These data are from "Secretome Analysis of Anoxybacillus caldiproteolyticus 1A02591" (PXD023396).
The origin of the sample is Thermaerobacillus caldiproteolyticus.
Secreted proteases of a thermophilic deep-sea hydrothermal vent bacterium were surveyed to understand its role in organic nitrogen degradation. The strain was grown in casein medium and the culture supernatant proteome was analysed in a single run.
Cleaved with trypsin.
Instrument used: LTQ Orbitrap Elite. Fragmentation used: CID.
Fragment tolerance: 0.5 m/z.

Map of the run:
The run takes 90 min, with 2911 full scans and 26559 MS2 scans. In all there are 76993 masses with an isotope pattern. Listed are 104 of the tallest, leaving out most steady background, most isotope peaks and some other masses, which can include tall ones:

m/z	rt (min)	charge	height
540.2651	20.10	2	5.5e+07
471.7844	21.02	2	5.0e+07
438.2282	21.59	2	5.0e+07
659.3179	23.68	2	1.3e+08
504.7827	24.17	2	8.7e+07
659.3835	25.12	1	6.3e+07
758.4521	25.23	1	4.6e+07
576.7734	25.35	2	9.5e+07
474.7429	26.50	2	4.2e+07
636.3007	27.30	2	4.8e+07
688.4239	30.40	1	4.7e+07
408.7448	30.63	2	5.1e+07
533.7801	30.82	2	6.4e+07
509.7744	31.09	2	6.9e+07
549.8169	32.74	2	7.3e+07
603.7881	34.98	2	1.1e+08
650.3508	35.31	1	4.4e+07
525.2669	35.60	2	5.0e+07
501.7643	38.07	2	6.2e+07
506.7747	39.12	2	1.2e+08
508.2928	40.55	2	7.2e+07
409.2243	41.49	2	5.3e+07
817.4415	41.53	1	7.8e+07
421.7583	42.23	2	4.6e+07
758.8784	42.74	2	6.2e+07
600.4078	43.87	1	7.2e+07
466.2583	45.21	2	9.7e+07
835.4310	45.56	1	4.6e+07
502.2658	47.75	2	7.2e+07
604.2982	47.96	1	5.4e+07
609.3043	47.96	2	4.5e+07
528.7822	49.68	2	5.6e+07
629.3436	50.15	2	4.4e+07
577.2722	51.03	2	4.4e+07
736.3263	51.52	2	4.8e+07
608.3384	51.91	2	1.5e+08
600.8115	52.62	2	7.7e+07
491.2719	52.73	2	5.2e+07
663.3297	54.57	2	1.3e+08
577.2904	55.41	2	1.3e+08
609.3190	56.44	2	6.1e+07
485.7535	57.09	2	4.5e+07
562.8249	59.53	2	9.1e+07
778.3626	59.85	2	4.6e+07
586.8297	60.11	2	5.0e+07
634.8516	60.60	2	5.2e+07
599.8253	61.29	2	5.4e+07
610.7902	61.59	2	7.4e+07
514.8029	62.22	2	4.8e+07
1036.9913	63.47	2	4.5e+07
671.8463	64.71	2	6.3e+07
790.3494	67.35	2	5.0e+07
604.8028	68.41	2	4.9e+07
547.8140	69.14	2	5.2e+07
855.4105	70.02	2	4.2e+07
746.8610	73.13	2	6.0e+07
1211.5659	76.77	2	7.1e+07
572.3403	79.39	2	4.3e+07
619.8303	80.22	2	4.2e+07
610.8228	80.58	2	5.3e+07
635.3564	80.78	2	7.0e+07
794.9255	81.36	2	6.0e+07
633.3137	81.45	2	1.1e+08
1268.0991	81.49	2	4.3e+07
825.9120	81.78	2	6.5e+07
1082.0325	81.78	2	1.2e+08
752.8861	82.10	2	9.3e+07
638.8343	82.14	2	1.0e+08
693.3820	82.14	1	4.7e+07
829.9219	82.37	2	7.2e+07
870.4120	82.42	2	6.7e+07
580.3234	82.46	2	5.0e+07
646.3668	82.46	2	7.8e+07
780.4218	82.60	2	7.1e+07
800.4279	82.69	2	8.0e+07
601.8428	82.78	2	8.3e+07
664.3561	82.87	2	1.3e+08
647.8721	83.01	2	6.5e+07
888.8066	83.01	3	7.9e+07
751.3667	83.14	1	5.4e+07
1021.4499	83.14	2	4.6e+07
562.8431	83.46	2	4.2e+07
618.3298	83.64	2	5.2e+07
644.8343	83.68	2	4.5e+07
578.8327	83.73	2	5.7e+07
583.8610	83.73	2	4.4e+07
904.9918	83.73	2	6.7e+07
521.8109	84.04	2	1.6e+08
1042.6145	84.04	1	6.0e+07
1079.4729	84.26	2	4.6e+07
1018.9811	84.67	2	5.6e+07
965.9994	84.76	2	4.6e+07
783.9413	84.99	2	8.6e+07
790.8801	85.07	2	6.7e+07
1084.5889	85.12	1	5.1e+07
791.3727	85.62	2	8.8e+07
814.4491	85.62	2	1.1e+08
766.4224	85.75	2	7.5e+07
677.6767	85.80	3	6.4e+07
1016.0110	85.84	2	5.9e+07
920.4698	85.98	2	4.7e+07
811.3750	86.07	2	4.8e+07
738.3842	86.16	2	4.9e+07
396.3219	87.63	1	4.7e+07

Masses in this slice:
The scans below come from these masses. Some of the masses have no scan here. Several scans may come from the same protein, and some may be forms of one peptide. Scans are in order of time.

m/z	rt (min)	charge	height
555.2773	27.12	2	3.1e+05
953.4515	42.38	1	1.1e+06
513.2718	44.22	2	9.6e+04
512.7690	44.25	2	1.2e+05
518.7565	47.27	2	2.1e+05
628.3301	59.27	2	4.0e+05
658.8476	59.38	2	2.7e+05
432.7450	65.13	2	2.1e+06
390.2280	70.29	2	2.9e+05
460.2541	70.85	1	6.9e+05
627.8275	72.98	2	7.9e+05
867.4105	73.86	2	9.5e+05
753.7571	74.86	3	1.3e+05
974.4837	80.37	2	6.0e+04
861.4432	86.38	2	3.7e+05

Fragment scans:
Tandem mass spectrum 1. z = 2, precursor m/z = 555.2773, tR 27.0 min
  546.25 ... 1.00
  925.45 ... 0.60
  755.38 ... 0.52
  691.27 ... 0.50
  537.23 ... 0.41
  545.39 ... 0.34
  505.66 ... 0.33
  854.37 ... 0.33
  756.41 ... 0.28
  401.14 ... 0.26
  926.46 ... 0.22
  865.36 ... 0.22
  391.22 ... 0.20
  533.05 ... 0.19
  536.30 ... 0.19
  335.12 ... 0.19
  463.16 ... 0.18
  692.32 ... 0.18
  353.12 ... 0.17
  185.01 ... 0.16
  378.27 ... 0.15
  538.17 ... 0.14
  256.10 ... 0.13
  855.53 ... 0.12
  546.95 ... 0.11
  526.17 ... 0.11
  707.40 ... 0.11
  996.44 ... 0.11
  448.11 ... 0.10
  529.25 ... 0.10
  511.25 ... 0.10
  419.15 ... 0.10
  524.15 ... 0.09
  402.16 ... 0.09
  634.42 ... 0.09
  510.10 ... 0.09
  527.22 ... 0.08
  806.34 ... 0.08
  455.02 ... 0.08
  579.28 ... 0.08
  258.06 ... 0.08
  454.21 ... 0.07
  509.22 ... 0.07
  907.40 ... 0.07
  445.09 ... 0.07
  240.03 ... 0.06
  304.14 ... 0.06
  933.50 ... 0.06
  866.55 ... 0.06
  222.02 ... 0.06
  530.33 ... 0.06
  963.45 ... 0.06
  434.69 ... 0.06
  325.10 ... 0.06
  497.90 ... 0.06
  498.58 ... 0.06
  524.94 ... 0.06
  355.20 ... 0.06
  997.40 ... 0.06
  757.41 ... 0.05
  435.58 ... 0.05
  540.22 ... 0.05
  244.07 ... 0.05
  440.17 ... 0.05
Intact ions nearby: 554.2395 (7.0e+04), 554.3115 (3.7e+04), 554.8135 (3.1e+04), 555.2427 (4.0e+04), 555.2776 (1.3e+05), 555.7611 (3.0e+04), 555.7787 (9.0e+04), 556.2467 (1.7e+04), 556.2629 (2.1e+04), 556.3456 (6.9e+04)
Call: IAAYGTEEQK - 99%
Peaks accounted for:
m/z 185.01: b2
m/z 256.10: b3
m/z 258.06: y2-NH3
m/z 391.22: a4
m/z 401.14: b4-H2O
m/z 402.16: b4-H2O isotope
m/z 419.15: b4
m/z 454.21: y8-H2O++
m/z 463.16: y8++
m/z 546.25: precursor-H2O++
m/z 691.27: y6
m/z 692.32: y6 isotope
m/z 854.37: y7
m/z 855.53: y7 isotope
m/z 907.40: y8-H2O
m/z 925.45: y8
m/z 926.46: y8 isotope
m/z 963.45: b9
m/z 996.44: y9
m/z 997.40: y9 isotope

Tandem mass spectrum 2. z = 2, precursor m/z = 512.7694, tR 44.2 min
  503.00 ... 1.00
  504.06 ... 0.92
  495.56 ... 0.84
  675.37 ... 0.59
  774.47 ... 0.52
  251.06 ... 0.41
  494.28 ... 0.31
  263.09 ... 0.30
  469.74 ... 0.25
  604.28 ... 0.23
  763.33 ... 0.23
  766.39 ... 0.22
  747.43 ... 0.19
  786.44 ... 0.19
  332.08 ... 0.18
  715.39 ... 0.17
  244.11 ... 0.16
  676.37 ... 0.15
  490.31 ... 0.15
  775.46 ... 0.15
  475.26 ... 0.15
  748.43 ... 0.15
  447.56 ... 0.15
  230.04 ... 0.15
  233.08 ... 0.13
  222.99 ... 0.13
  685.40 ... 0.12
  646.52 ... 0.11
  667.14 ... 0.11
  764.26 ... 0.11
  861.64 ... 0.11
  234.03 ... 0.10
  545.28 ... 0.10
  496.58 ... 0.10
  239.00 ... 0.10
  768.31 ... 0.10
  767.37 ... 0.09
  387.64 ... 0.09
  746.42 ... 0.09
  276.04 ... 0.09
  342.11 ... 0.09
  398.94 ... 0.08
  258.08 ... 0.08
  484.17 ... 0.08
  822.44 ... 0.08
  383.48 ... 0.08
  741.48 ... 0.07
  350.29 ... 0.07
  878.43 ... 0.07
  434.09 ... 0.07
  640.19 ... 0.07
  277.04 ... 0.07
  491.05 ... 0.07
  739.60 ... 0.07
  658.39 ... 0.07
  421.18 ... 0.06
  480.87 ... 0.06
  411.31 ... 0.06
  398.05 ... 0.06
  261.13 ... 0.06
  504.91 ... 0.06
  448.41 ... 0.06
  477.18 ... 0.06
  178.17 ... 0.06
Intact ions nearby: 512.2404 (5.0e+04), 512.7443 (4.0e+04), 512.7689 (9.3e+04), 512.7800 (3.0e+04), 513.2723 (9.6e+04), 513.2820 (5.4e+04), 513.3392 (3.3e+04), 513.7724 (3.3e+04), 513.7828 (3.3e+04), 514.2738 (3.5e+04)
Call: YSVAESLQK - 95%
Peaks accounted for:
m/z 222.99: a2
m/z 233.08: b2-H2O
m/z 251.06: b2
m/z 258.08: y2-NH3
m/z 332.08: b3-H2O
m/z 350.29: b3
m/z 421.18: b4
m/z 475.26: y4
m/z 604.28: y5
m/z 658.39: y6-NH3
m/z 675.37: y6
m/z 676.37: y6 isotope
m/z 774.47: y7
m/z 775.46: y7 isotope
m/z 878.43: b8

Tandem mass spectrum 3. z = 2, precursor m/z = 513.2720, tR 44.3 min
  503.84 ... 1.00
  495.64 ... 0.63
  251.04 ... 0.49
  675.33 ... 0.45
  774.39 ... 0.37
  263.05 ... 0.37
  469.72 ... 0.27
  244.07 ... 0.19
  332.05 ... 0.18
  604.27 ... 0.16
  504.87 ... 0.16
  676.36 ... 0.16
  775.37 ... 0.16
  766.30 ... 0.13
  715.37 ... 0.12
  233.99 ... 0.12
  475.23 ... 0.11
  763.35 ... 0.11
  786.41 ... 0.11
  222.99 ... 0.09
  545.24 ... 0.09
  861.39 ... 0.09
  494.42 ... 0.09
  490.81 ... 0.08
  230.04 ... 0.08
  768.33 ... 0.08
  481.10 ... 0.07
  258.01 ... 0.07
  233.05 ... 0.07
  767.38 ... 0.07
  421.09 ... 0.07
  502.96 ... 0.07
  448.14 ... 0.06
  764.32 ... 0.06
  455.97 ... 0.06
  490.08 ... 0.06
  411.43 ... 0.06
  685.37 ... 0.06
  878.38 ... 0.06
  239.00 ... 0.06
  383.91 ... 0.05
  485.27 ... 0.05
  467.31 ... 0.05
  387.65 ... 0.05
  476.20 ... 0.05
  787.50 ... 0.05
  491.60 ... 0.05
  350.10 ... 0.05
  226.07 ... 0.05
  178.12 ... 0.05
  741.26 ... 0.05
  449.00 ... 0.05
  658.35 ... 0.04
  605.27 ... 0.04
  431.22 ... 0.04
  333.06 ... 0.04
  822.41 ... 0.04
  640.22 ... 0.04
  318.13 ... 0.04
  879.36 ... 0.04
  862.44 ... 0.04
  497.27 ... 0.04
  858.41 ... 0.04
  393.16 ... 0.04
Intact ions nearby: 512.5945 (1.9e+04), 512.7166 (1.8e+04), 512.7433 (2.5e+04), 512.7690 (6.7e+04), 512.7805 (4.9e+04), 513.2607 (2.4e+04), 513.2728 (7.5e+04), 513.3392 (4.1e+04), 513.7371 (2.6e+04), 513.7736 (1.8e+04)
Call: YSVAESLQK via the M+1 peak - 99%
Peaks accounted for:
m/z 222.99: a2
m/z 233.05: b2-H2O
m/z 233.99: b2-NH3
m/z 251.04: b2
m/z 332.05: b3-H2O
m/z 350.10: b3
m/z 387.65: y7++
m/z 393.16: a4
m/z 421.09: b4
m/z 431.22: y8++
m/z 475.23: y4
m/z 503.84: precursor-H2O++
m/z 604.27: y5
m/z 605.27: y5 isotope
m/z 658.35: y6-NH3
m/z 675.33: y6
m/z 676.36: y6 isotope
m/z 774.39: y7
m/z 775.37: y7 isotope
m/z 861.39: y8
m/z 862.44: y8 isotope
m/z 878.38: b8
m/z 879.36: b8 isotope

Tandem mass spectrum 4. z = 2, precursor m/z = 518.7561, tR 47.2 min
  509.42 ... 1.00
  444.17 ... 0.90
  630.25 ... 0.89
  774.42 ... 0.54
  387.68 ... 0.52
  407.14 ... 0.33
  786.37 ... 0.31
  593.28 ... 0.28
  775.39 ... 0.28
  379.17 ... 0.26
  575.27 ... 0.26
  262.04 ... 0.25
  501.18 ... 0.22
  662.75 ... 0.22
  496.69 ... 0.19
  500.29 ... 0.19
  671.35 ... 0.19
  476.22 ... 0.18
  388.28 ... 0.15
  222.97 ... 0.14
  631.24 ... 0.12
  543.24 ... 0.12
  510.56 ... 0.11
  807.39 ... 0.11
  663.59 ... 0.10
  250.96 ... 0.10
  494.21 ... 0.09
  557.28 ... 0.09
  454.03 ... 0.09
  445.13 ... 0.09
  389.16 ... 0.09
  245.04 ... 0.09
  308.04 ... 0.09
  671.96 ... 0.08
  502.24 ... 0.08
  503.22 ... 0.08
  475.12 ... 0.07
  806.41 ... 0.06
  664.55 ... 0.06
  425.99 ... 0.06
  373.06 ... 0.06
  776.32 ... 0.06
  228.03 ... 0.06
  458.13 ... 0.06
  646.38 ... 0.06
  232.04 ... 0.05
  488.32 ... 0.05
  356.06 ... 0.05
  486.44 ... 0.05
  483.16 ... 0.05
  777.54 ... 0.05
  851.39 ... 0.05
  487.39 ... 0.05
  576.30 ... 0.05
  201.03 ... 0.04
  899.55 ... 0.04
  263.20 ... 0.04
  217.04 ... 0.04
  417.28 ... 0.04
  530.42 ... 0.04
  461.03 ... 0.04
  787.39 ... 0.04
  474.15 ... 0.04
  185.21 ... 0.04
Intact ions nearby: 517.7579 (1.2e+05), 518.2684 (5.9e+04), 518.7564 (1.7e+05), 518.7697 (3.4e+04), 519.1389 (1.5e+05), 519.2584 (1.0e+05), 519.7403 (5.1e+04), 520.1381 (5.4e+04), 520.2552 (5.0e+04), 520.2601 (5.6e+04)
Call: SYGVSVPN(+0.98)GR - 95%
Peaks accounted for:
m/z 222.97: a2
m/z 232.04: y2
m/z 250.96: b2
m/z 308.04: b3
m/z 379.17: a4
m/z 407.14: b4
m/z 444.17: y4
m/z 445.13: y4 isotope
m/z 476.22: b5-H2O
m/z 494.21: b5
m/z 509.42: precursor-H2O++
m/z 543.24: y5
m/z 575.27: b6-H2O
m/z 576.30: b6-H2O isotope
m/z 593.28: b6
m/z 630.25: y6
m/z 631.24: y6 isotope
m/z 786.37: y8

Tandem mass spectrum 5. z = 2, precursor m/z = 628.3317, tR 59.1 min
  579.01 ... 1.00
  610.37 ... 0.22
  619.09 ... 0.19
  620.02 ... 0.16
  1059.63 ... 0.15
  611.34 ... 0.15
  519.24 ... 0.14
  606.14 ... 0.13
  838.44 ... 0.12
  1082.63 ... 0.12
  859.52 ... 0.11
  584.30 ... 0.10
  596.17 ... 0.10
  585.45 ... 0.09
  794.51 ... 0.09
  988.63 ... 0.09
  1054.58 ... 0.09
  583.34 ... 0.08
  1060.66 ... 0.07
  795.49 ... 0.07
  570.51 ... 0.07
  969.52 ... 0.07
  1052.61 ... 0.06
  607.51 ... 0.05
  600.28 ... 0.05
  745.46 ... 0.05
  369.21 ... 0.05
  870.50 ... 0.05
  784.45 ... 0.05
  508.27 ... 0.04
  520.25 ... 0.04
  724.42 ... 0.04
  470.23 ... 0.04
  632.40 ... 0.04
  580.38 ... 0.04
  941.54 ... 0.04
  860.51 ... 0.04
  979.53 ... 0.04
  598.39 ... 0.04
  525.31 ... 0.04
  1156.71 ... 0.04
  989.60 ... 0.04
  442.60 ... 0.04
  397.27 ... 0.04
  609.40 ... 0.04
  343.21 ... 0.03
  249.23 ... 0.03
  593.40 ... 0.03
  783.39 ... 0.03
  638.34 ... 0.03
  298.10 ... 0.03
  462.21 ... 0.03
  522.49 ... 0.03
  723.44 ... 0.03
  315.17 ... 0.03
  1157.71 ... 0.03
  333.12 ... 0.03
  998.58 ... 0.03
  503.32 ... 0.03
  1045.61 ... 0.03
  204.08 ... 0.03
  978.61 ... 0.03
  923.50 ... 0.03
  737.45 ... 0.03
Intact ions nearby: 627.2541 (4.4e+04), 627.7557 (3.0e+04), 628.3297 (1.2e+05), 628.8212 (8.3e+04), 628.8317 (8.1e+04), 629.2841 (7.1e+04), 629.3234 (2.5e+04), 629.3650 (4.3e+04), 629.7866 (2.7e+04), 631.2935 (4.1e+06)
Call: VPAENLLGEEGK - 99%
Peaks accounted for:
m/z 204.08: y2
m/z 315.17: y3-H2O
m/z 333.12: y3
m/z 369.21: a4
m/z 397.27: b4
m/z 462.21: y4
m/z 519.24: y5
m/z 520.25: y5 isotope
m/z 579.01: y11++
m/z 632.40: y6
m/z 737.45: b7
m/z 745.46: y7
m/z 794.51: b8
m/z 859.52: y8
m/z 860.51: y8 isotope
m/z 923.50: b9
m/z 988.63: y9
m/z 989.60: y9 isotope
m/z 1052.61: b10
m/z 1059.63: y10
m/z 1060.66: y10 isotope
m/z 1156.71: y11
m/z 1157.71: y11 isotope

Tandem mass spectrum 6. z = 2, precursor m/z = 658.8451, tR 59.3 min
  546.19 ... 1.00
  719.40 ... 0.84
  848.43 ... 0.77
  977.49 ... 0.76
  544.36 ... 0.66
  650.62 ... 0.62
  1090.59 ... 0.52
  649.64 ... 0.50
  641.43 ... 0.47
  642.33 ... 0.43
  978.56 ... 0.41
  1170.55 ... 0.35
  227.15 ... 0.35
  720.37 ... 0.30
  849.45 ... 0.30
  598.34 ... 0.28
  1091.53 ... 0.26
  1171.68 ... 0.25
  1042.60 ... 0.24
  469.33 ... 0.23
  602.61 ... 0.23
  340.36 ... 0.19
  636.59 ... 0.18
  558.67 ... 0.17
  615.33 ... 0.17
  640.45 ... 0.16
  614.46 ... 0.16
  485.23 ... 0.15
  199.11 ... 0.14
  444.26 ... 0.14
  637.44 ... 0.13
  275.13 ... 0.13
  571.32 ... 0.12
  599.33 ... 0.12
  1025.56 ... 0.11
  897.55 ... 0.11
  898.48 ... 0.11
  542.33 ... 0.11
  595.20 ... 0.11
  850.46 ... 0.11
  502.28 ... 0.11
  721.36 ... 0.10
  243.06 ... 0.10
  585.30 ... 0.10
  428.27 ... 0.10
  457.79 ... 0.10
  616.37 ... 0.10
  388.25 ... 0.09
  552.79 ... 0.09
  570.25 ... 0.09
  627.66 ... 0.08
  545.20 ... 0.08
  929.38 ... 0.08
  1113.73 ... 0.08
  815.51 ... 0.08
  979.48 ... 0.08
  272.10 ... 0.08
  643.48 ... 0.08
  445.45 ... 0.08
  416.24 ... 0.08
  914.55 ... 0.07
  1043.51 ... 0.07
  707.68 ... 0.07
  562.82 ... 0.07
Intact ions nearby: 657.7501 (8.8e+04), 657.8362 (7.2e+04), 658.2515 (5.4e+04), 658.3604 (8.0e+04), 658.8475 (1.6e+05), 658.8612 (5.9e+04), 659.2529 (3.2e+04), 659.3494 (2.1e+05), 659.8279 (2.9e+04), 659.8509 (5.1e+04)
Call: LLIEEGC(+57.02)NIQK - 99%
Peaks accounted for:
m/z 227.15: b2
m/z 275.13: y2
m/z 340.36: b3
m/z 388.25: y3
m/z 469.33: b4
m/z 485.23: y4-NH3
m/z 502.28: y4
m/z 546.19: y9++
m/z 598.34: b5
m/z 599.33: b5 isotope
m/z 602.61: y10++
m/z 649.64: precursor-H2O++
m/z 719.40: y6
m/z 720.37: y6 isotope
m/z 815.51: b7
m/z 848.43: y7
m/z 849.45: y7 isotope
m/z 929.38: b8
m/z 977.49: y8
m/z 978.56: y8 isotope
m/z 1025.56: b9-NH3
m/z 1042.60: b9
m/z 1043.51: b9 isotope
m/z 1090.59: y9
m/z 1091.53: y9 isotope
m/z 1170.55: b10
m/z 1171.68: b10 isotope

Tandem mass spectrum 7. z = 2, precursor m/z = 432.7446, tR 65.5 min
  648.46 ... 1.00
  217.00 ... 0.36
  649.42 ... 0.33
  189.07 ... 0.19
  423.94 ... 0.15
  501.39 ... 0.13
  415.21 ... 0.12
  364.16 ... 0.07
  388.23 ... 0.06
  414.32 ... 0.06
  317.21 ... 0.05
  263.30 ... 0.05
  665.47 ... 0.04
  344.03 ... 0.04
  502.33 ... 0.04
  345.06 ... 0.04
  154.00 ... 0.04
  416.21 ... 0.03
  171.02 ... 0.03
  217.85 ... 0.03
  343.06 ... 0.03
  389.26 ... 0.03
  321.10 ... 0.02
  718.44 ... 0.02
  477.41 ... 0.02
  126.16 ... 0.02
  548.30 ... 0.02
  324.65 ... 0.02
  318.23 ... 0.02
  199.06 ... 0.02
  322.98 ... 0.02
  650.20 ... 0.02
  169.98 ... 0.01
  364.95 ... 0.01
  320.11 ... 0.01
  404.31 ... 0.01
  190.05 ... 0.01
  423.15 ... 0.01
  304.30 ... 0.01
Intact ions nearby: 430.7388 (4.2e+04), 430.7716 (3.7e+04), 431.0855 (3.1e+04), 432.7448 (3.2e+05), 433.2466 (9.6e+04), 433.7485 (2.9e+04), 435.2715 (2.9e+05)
Call: VFSDVGLK - 45%
Peaks accounted for:
m/z 317.21: y3
m/z 423.94: precursor-H2O++
m/z 718.44: b7

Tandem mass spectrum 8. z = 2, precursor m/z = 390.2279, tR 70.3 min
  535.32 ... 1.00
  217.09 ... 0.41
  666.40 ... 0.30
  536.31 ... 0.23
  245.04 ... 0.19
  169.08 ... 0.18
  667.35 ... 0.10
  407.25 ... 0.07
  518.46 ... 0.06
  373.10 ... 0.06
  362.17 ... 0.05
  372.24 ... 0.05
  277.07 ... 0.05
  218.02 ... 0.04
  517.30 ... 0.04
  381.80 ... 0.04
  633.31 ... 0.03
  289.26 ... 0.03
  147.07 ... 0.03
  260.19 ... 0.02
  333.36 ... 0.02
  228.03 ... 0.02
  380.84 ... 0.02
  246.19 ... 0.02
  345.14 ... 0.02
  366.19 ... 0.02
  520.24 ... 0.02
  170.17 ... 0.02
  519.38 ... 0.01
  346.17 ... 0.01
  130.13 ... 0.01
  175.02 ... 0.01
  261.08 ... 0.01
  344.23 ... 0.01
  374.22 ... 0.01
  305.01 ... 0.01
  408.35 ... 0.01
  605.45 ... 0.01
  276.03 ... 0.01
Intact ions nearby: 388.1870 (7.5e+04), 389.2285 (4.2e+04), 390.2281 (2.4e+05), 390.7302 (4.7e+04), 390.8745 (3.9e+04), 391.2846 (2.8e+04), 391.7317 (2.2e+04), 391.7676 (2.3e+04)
Call: MIFAGIK - 30%
Peaks accounted for:
m/z 147.07: y1
m/z 217.09: a2
m/z 245.04: b2
m/z 260.19: y2
m/z 517.30: y5-H2O
m/z 520.24: b5
m/z 535.32: y5
m/z 536.31: y5 isotope
m/z 633.31: b6

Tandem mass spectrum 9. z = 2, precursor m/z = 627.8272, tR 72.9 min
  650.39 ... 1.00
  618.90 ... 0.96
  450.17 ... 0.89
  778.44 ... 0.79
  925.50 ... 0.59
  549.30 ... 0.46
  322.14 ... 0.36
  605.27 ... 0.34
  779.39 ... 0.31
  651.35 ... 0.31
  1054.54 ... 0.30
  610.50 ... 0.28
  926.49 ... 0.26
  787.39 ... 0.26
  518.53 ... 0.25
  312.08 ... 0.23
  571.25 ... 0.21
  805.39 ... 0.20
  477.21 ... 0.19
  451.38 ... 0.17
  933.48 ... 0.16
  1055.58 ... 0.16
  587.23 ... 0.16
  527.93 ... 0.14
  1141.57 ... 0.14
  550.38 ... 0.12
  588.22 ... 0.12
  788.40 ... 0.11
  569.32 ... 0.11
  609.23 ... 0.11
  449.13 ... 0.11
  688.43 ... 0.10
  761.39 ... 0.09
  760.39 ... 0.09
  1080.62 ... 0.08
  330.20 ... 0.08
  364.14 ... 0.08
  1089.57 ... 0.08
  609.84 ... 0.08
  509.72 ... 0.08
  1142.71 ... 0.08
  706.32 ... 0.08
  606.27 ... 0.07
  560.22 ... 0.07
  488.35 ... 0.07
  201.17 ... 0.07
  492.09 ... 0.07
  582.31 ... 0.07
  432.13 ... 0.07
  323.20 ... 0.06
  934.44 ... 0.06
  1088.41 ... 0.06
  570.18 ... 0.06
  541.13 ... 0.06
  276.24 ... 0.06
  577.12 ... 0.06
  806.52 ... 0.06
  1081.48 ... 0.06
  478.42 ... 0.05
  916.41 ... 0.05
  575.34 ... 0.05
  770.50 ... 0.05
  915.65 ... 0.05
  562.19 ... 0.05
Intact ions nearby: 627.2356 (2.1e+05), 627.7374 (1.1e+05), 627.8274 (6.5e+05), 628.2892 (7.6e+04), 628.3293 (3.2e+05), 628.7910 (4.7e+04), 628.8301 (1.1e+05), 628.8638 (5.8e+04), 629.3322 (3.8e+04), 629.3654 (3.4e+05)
Call: ISEFQTVQFR - 99%
Peaks accounted for:
m/z 201.17: b2
m/z 312.08: b3-H2O
m/z 322.14: y2
m/z 330.20: b3
m/z 450.17: y3
m/z 477.21: b4
m/z 527.93: y8++
m/z 549.30: y4
m/z 550.38: y4 isotope
m/z 571.25: y9++
m/z 587.23: b5-H2O
m/z 605.27: b5
m/z 606.27: b5 isotope
m/z 618.90: precursor-H2O++
m/z 650.39: y5
m/z 651.35: y5 isotope
m/z 706.32: b6
m/z 760.39: y6-H2O
m/z 761.39: y6-NH3
m/z 778.44: y6
m/z 779.39: y6 isotope
m/z 787.39: b7-H2O
m/z 805.39: b7
m/z 806.52: b7 isotope
m/z 916.41: b8-NH3
m/z 925.50: y7
m/z 926.49: y7 isotope
m/z 933.48: b8
m/z 934.44: b8 isotope
m/z 1054.54: y8
m/z 1055.58: y8 isotope
m/z 1080.62: b9
m/z 1081.48: b9 isotope
m/z 1141.57: y9
m/z 1142.71: y9 isotope

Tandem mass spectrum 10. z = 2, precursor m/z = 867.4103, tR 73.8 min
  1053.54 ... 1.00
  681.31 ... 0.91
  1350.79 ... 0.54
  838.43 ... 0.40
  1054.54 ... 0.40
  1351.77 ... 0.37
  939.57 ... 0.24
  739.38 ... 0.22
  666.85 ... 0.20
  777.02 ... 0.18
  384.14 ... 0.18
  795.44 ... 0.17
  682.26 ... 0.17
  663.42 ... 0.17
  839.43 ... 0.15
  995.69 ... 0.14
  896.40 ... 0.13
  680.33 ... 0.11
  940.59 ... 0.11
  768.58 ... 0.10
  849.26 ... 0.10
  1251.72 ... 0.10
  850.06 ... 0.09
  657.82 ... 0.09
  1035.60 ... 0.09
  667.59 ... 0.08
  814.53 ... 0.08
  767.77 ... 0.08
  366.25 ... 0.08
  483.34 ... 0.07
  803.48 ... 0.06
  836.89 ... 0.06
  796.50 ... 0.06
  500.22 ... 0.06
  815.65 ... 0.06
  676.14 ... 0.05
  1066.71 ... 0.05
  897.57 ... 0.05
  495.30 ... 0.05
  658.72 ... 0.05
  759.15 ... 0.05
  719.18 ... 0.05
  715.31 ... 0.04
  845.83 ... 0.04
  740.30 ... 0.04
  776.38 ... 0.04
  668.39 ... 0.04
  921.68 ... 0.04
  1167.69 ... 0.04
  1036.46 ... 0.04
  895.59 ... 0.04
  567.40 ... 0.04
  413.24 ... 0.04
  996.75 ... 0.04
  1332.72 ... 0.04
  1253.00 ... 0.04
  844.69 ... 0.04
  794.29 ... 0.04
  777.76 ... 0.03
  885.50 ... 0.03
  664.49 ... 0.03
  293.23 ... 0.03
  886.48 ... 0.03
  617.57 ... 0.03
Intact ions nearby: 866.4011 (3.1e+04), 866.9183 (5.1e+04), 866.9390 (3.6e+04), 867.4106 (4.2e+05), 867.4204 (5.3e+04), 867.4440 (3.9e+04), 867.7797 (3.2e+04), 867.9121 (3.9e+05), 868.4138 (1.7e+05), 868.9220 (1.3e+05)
Call: no peptide assigned

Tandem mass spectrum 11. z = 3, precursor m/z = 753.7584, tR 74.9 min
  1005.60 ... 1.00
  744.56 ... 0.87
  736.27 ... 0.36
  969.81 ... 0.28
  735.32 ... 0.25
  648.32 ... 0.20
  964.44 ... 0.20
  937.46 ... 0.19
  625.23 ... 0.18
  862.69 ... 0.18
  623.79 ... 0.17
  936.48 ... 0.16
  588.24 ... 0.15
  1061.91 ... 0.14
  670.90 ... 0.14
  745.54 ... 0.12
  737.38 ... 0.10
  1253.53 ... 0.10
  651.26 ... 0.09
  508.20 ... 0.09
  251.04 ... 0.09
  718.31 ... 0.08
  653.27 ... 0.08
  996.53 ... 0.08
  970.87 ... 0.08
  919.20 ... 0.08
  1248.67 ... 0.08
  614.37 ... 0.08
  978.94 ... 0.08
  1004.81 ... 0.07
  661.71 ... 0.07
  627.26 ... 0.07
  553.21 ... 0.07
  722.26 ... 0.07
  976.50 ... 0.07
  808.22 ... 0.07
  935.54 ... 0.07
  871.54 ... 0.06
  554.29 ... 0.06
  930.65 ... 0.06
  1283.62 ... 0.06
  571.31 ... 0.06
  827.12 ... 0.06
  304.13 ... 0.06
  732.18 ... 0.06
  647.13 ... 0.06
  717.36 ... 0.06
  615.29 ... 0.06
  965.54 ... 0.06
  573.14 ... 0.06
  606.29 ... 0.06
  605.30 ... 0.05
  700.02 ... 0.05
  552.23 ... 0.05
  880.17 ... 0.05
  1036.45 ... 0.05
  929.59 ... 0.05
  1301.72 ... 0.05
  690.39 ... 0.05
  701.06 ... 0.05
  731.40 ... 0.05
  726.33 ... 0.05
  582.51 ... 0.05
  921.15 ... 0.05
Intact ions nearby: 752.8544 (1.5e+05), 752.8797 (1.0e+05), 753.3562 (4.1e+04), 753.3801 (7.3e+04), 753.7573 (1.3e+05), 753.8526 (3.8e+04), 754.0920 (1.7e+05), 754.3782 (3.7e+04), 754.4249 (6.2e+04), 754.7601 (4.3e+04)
Call: HLATLANRVPNVNDATAVVVGK - 98%
Peaks accounted for:
m/z 251.04: b2
m/z 653.27: b19+++
m/z 744.56: y8
m/z 745.54: y8 isotope
m/z 827.12: y16++
m/z 862.69: y17++
m/z 880.17: b17++
m/z 919.20: y18++
m/z 929.59: b18++
m/z 969.81: y19++
m/z 976.50: b9
m/z 978.94: b19++
m/z 996.53: y20-NH3++ or y20-H2O++
m/z 1061.91: y21++
m/z 1283.62: y13

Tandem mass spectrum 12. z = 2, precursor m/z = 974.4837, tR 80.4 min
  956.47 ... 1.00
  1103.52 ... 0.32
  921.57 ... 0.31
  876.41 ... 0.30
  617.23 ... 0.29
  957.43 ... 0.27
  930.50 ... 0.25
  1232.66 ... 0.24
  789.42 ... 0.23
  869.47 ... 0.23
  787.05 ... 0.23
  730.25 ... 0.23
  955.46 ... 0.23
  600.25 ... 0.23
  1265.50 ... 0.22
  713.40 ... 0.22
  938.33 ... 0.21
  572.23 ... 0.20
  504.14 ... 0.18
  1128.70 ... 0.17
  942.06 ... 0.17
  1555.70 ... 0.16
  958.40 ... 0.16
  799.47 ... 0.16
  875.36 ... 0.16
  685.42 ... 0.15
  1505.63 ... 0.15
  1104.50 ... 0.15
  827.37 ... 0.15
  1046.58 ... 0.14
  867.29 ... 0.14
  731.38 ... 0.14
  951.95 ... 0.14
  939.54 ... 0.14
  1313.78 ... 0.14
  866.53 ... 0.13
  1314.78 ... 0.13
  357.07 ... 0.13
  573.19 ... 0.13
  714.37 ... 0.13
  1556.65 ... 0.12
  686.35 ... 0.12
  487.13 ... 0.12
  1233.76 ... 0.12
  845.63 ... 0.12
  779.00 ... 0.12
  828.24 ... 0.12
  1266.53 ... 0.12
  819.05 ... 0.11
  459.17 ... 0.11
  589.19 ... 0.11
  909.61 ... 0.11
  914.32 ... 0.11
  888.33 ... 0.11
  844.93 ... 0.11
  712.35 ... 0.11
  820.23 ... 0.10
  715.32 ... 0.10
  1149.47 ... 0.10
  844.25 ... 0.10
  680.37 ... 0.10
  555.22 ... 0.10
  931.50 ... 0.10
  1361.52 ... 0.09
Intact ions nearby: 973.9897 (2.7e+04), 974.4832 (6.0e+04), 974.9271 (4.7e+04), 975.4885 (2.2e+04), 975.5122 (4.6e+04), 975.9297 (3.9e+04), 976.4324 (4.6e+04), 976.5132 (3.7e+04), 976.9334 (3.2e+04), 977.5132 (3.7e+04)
Call: VVLMGSEEGGTEIEEVAAK - 90%
Peaks accounted for:
m/z 819.05: y16++
m/z 827.37: b8-H2O
m/z 845.63: b8
m/z 875.36: y17++
m/z 888.33: y8
m/z 1046.58: y10
m/z 1103.52: y11
m/z 1104.50: y11 isotope
m/z 1232.66: y12
m/z 1233.76: y12 isotope
m/z 1361.52: y13
m/z 1505.63: y15

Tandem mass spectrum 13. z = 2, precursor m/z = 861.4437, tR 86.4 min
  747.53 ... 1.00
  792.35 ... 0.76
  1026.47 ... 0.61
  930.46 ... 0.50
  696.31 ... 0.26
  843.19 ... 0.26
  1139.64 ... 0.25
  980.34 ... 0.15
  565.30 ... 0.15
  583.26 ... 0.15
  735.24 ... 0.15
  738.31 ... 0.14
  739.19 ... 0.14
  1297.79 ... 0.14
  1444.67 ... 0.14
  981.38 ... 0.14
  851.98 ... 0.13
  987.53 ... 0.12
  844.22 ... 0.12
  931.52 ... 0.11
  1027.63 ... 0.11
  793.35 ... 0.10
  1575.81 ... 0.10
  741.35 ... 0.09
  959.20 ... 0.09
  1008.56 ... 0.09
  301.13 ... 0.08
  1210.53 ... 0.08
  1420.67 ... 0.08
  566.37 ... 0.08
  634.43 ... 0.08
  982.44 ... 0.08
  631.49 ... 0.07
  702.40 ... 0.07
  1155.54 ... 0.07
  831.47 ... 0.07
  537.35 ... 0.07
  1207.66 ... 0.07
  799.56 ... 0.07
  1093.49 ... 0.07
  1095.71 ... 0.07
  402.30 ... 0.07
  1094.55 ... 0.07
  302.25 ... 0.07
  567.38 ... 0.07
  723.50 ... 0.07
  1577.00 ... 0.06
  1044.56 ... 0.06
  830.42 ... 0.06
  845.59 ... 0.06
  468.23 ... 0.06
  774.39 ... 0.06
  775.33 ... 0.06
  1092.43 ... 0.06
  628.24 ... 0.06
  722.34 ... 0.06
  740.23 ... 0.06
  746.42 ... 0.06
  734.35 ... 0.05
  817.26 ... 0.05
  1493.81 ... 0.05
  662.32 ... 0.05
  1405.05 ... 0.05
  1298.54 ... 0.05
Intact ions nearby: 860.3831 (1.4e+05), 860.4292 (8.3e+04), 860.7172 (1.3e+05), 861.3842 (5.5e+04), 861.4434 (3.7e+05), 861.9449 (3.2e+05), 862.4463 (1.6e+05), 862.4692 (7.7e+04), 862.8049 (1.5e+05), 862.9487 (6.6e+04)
Call: DIPVSAIYAGTNEIMK - 99%
Peaks accounted for:
m/z 565.30: b6-H2O
m/z 583.26: b6
m/z 634.43: y5
m/z 696.31: b7
m/z 735.24: y6
m/z 738.31: y14-H2O++
m/z 747.53: y14++
m/z 774.39: y7-H2O
m/z 792.35: y7
m/z 793.35: y7 isotope
m/z 831.47: a8
m/z 930.46: b9
m/z 931.52: b9 isotope
m/z 987.53: b10
m/z 1026.47: y9
m/z 1027.63: y9 isotope
m/z 1139.64: y10
m/z 1210.53: y11
m/z 1297.79: y12
m/z 1444.67: b14
m/z 1493.81: y14
m/z 1575.81: b15
m/z 1577.00: b15 isotope

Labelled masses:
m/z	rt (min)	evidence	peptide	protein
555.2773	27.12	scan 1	IAAYGTEEQK	Acyl-[acyl-carrier-protein] dehydrogenase MbtN (A0A7W0C004)
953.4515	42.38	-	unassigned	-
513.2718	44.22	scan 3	YSVAESLQK via the M+1 peak	YhcN/YlaJ family sporulation lipoprotein (A0A7W0BX29)
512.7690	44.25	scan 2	YSVAESLQK	YhcN/YlaJ family sporulation lipoprotein (A0A7W0BX29)
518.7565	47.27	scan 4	SYGVSVPN(+0.98)GR	sucC
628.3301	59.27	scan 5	VPAENLLGEEGK	Acyl-[acyl-carrier-protein] dehydrogenase MbtN (A0A7W0C004)
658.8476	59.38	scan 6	LLIEEGC(+57.02)NIQK	sucC
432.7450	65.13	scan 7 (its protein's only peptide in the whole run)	VFSDVGLK (only a guess)	APA family basic amino acid/polyamine antiporter (A0A7V9Z8T7), if the peptide is right (rests on one peptide)
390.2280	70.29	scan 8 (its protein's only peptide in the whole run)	MIFAGIK (only a guess)	CYCS of Bos taurus, a contaminant, if the peptide is right (rests on one peptide)
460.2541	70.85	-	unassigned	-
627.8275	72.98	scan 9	ISEFQTVQFR	Acyl-[acyl-carrier-protein] dehydrogenase MbtN (A0A7W0C004)
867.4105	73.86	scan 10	unassigned	-
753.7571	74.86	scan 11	HLATLANRVPNVNDATAVVVGK	YhcN/YlaJ family sporulation lipoprotein (A0A7W0BX29)
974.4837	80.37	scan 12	VVLMGSEEGGTEIEEVAAK	sucC
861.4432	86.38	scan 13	DIPVSAIYAGTNEIMK	Acyl-[acyl-carrier-protein] dehydrogenase MbtN (A0A7W0C004)

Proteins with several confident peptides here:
- Scans 1, 5, 9 and 13: 4 peptides of Acyl-[acyl-carrier-protein] dehydrogenase MbtN (HNR31_003426, A0A7W0C004, Thermaerobacillus caldiproteolyticus). These scans cover residues 98-107, 221-232, 277-286 and 357-372 of its 382 residues.
- Scans 2, 3 and 11: 2 peptides of YhcN/YlaJ family sporulation lipoprotein (HNR31_000901, A0A7W0BX29, Thermaerobacillus caldiproteolyticus). These scans cover residues 56-77 and 99-107 of its 199 residues.
- Scans 4, 6 and 12: 3 peptides of Succinate--CoA ligase [ADP-forming] subunit beta (sucC, A0A7V9Z4N6, Thermaerobacillus caldiproteolyticus). These scans cover residues 14-23, 96-106 and 121-139 of its 386 residues.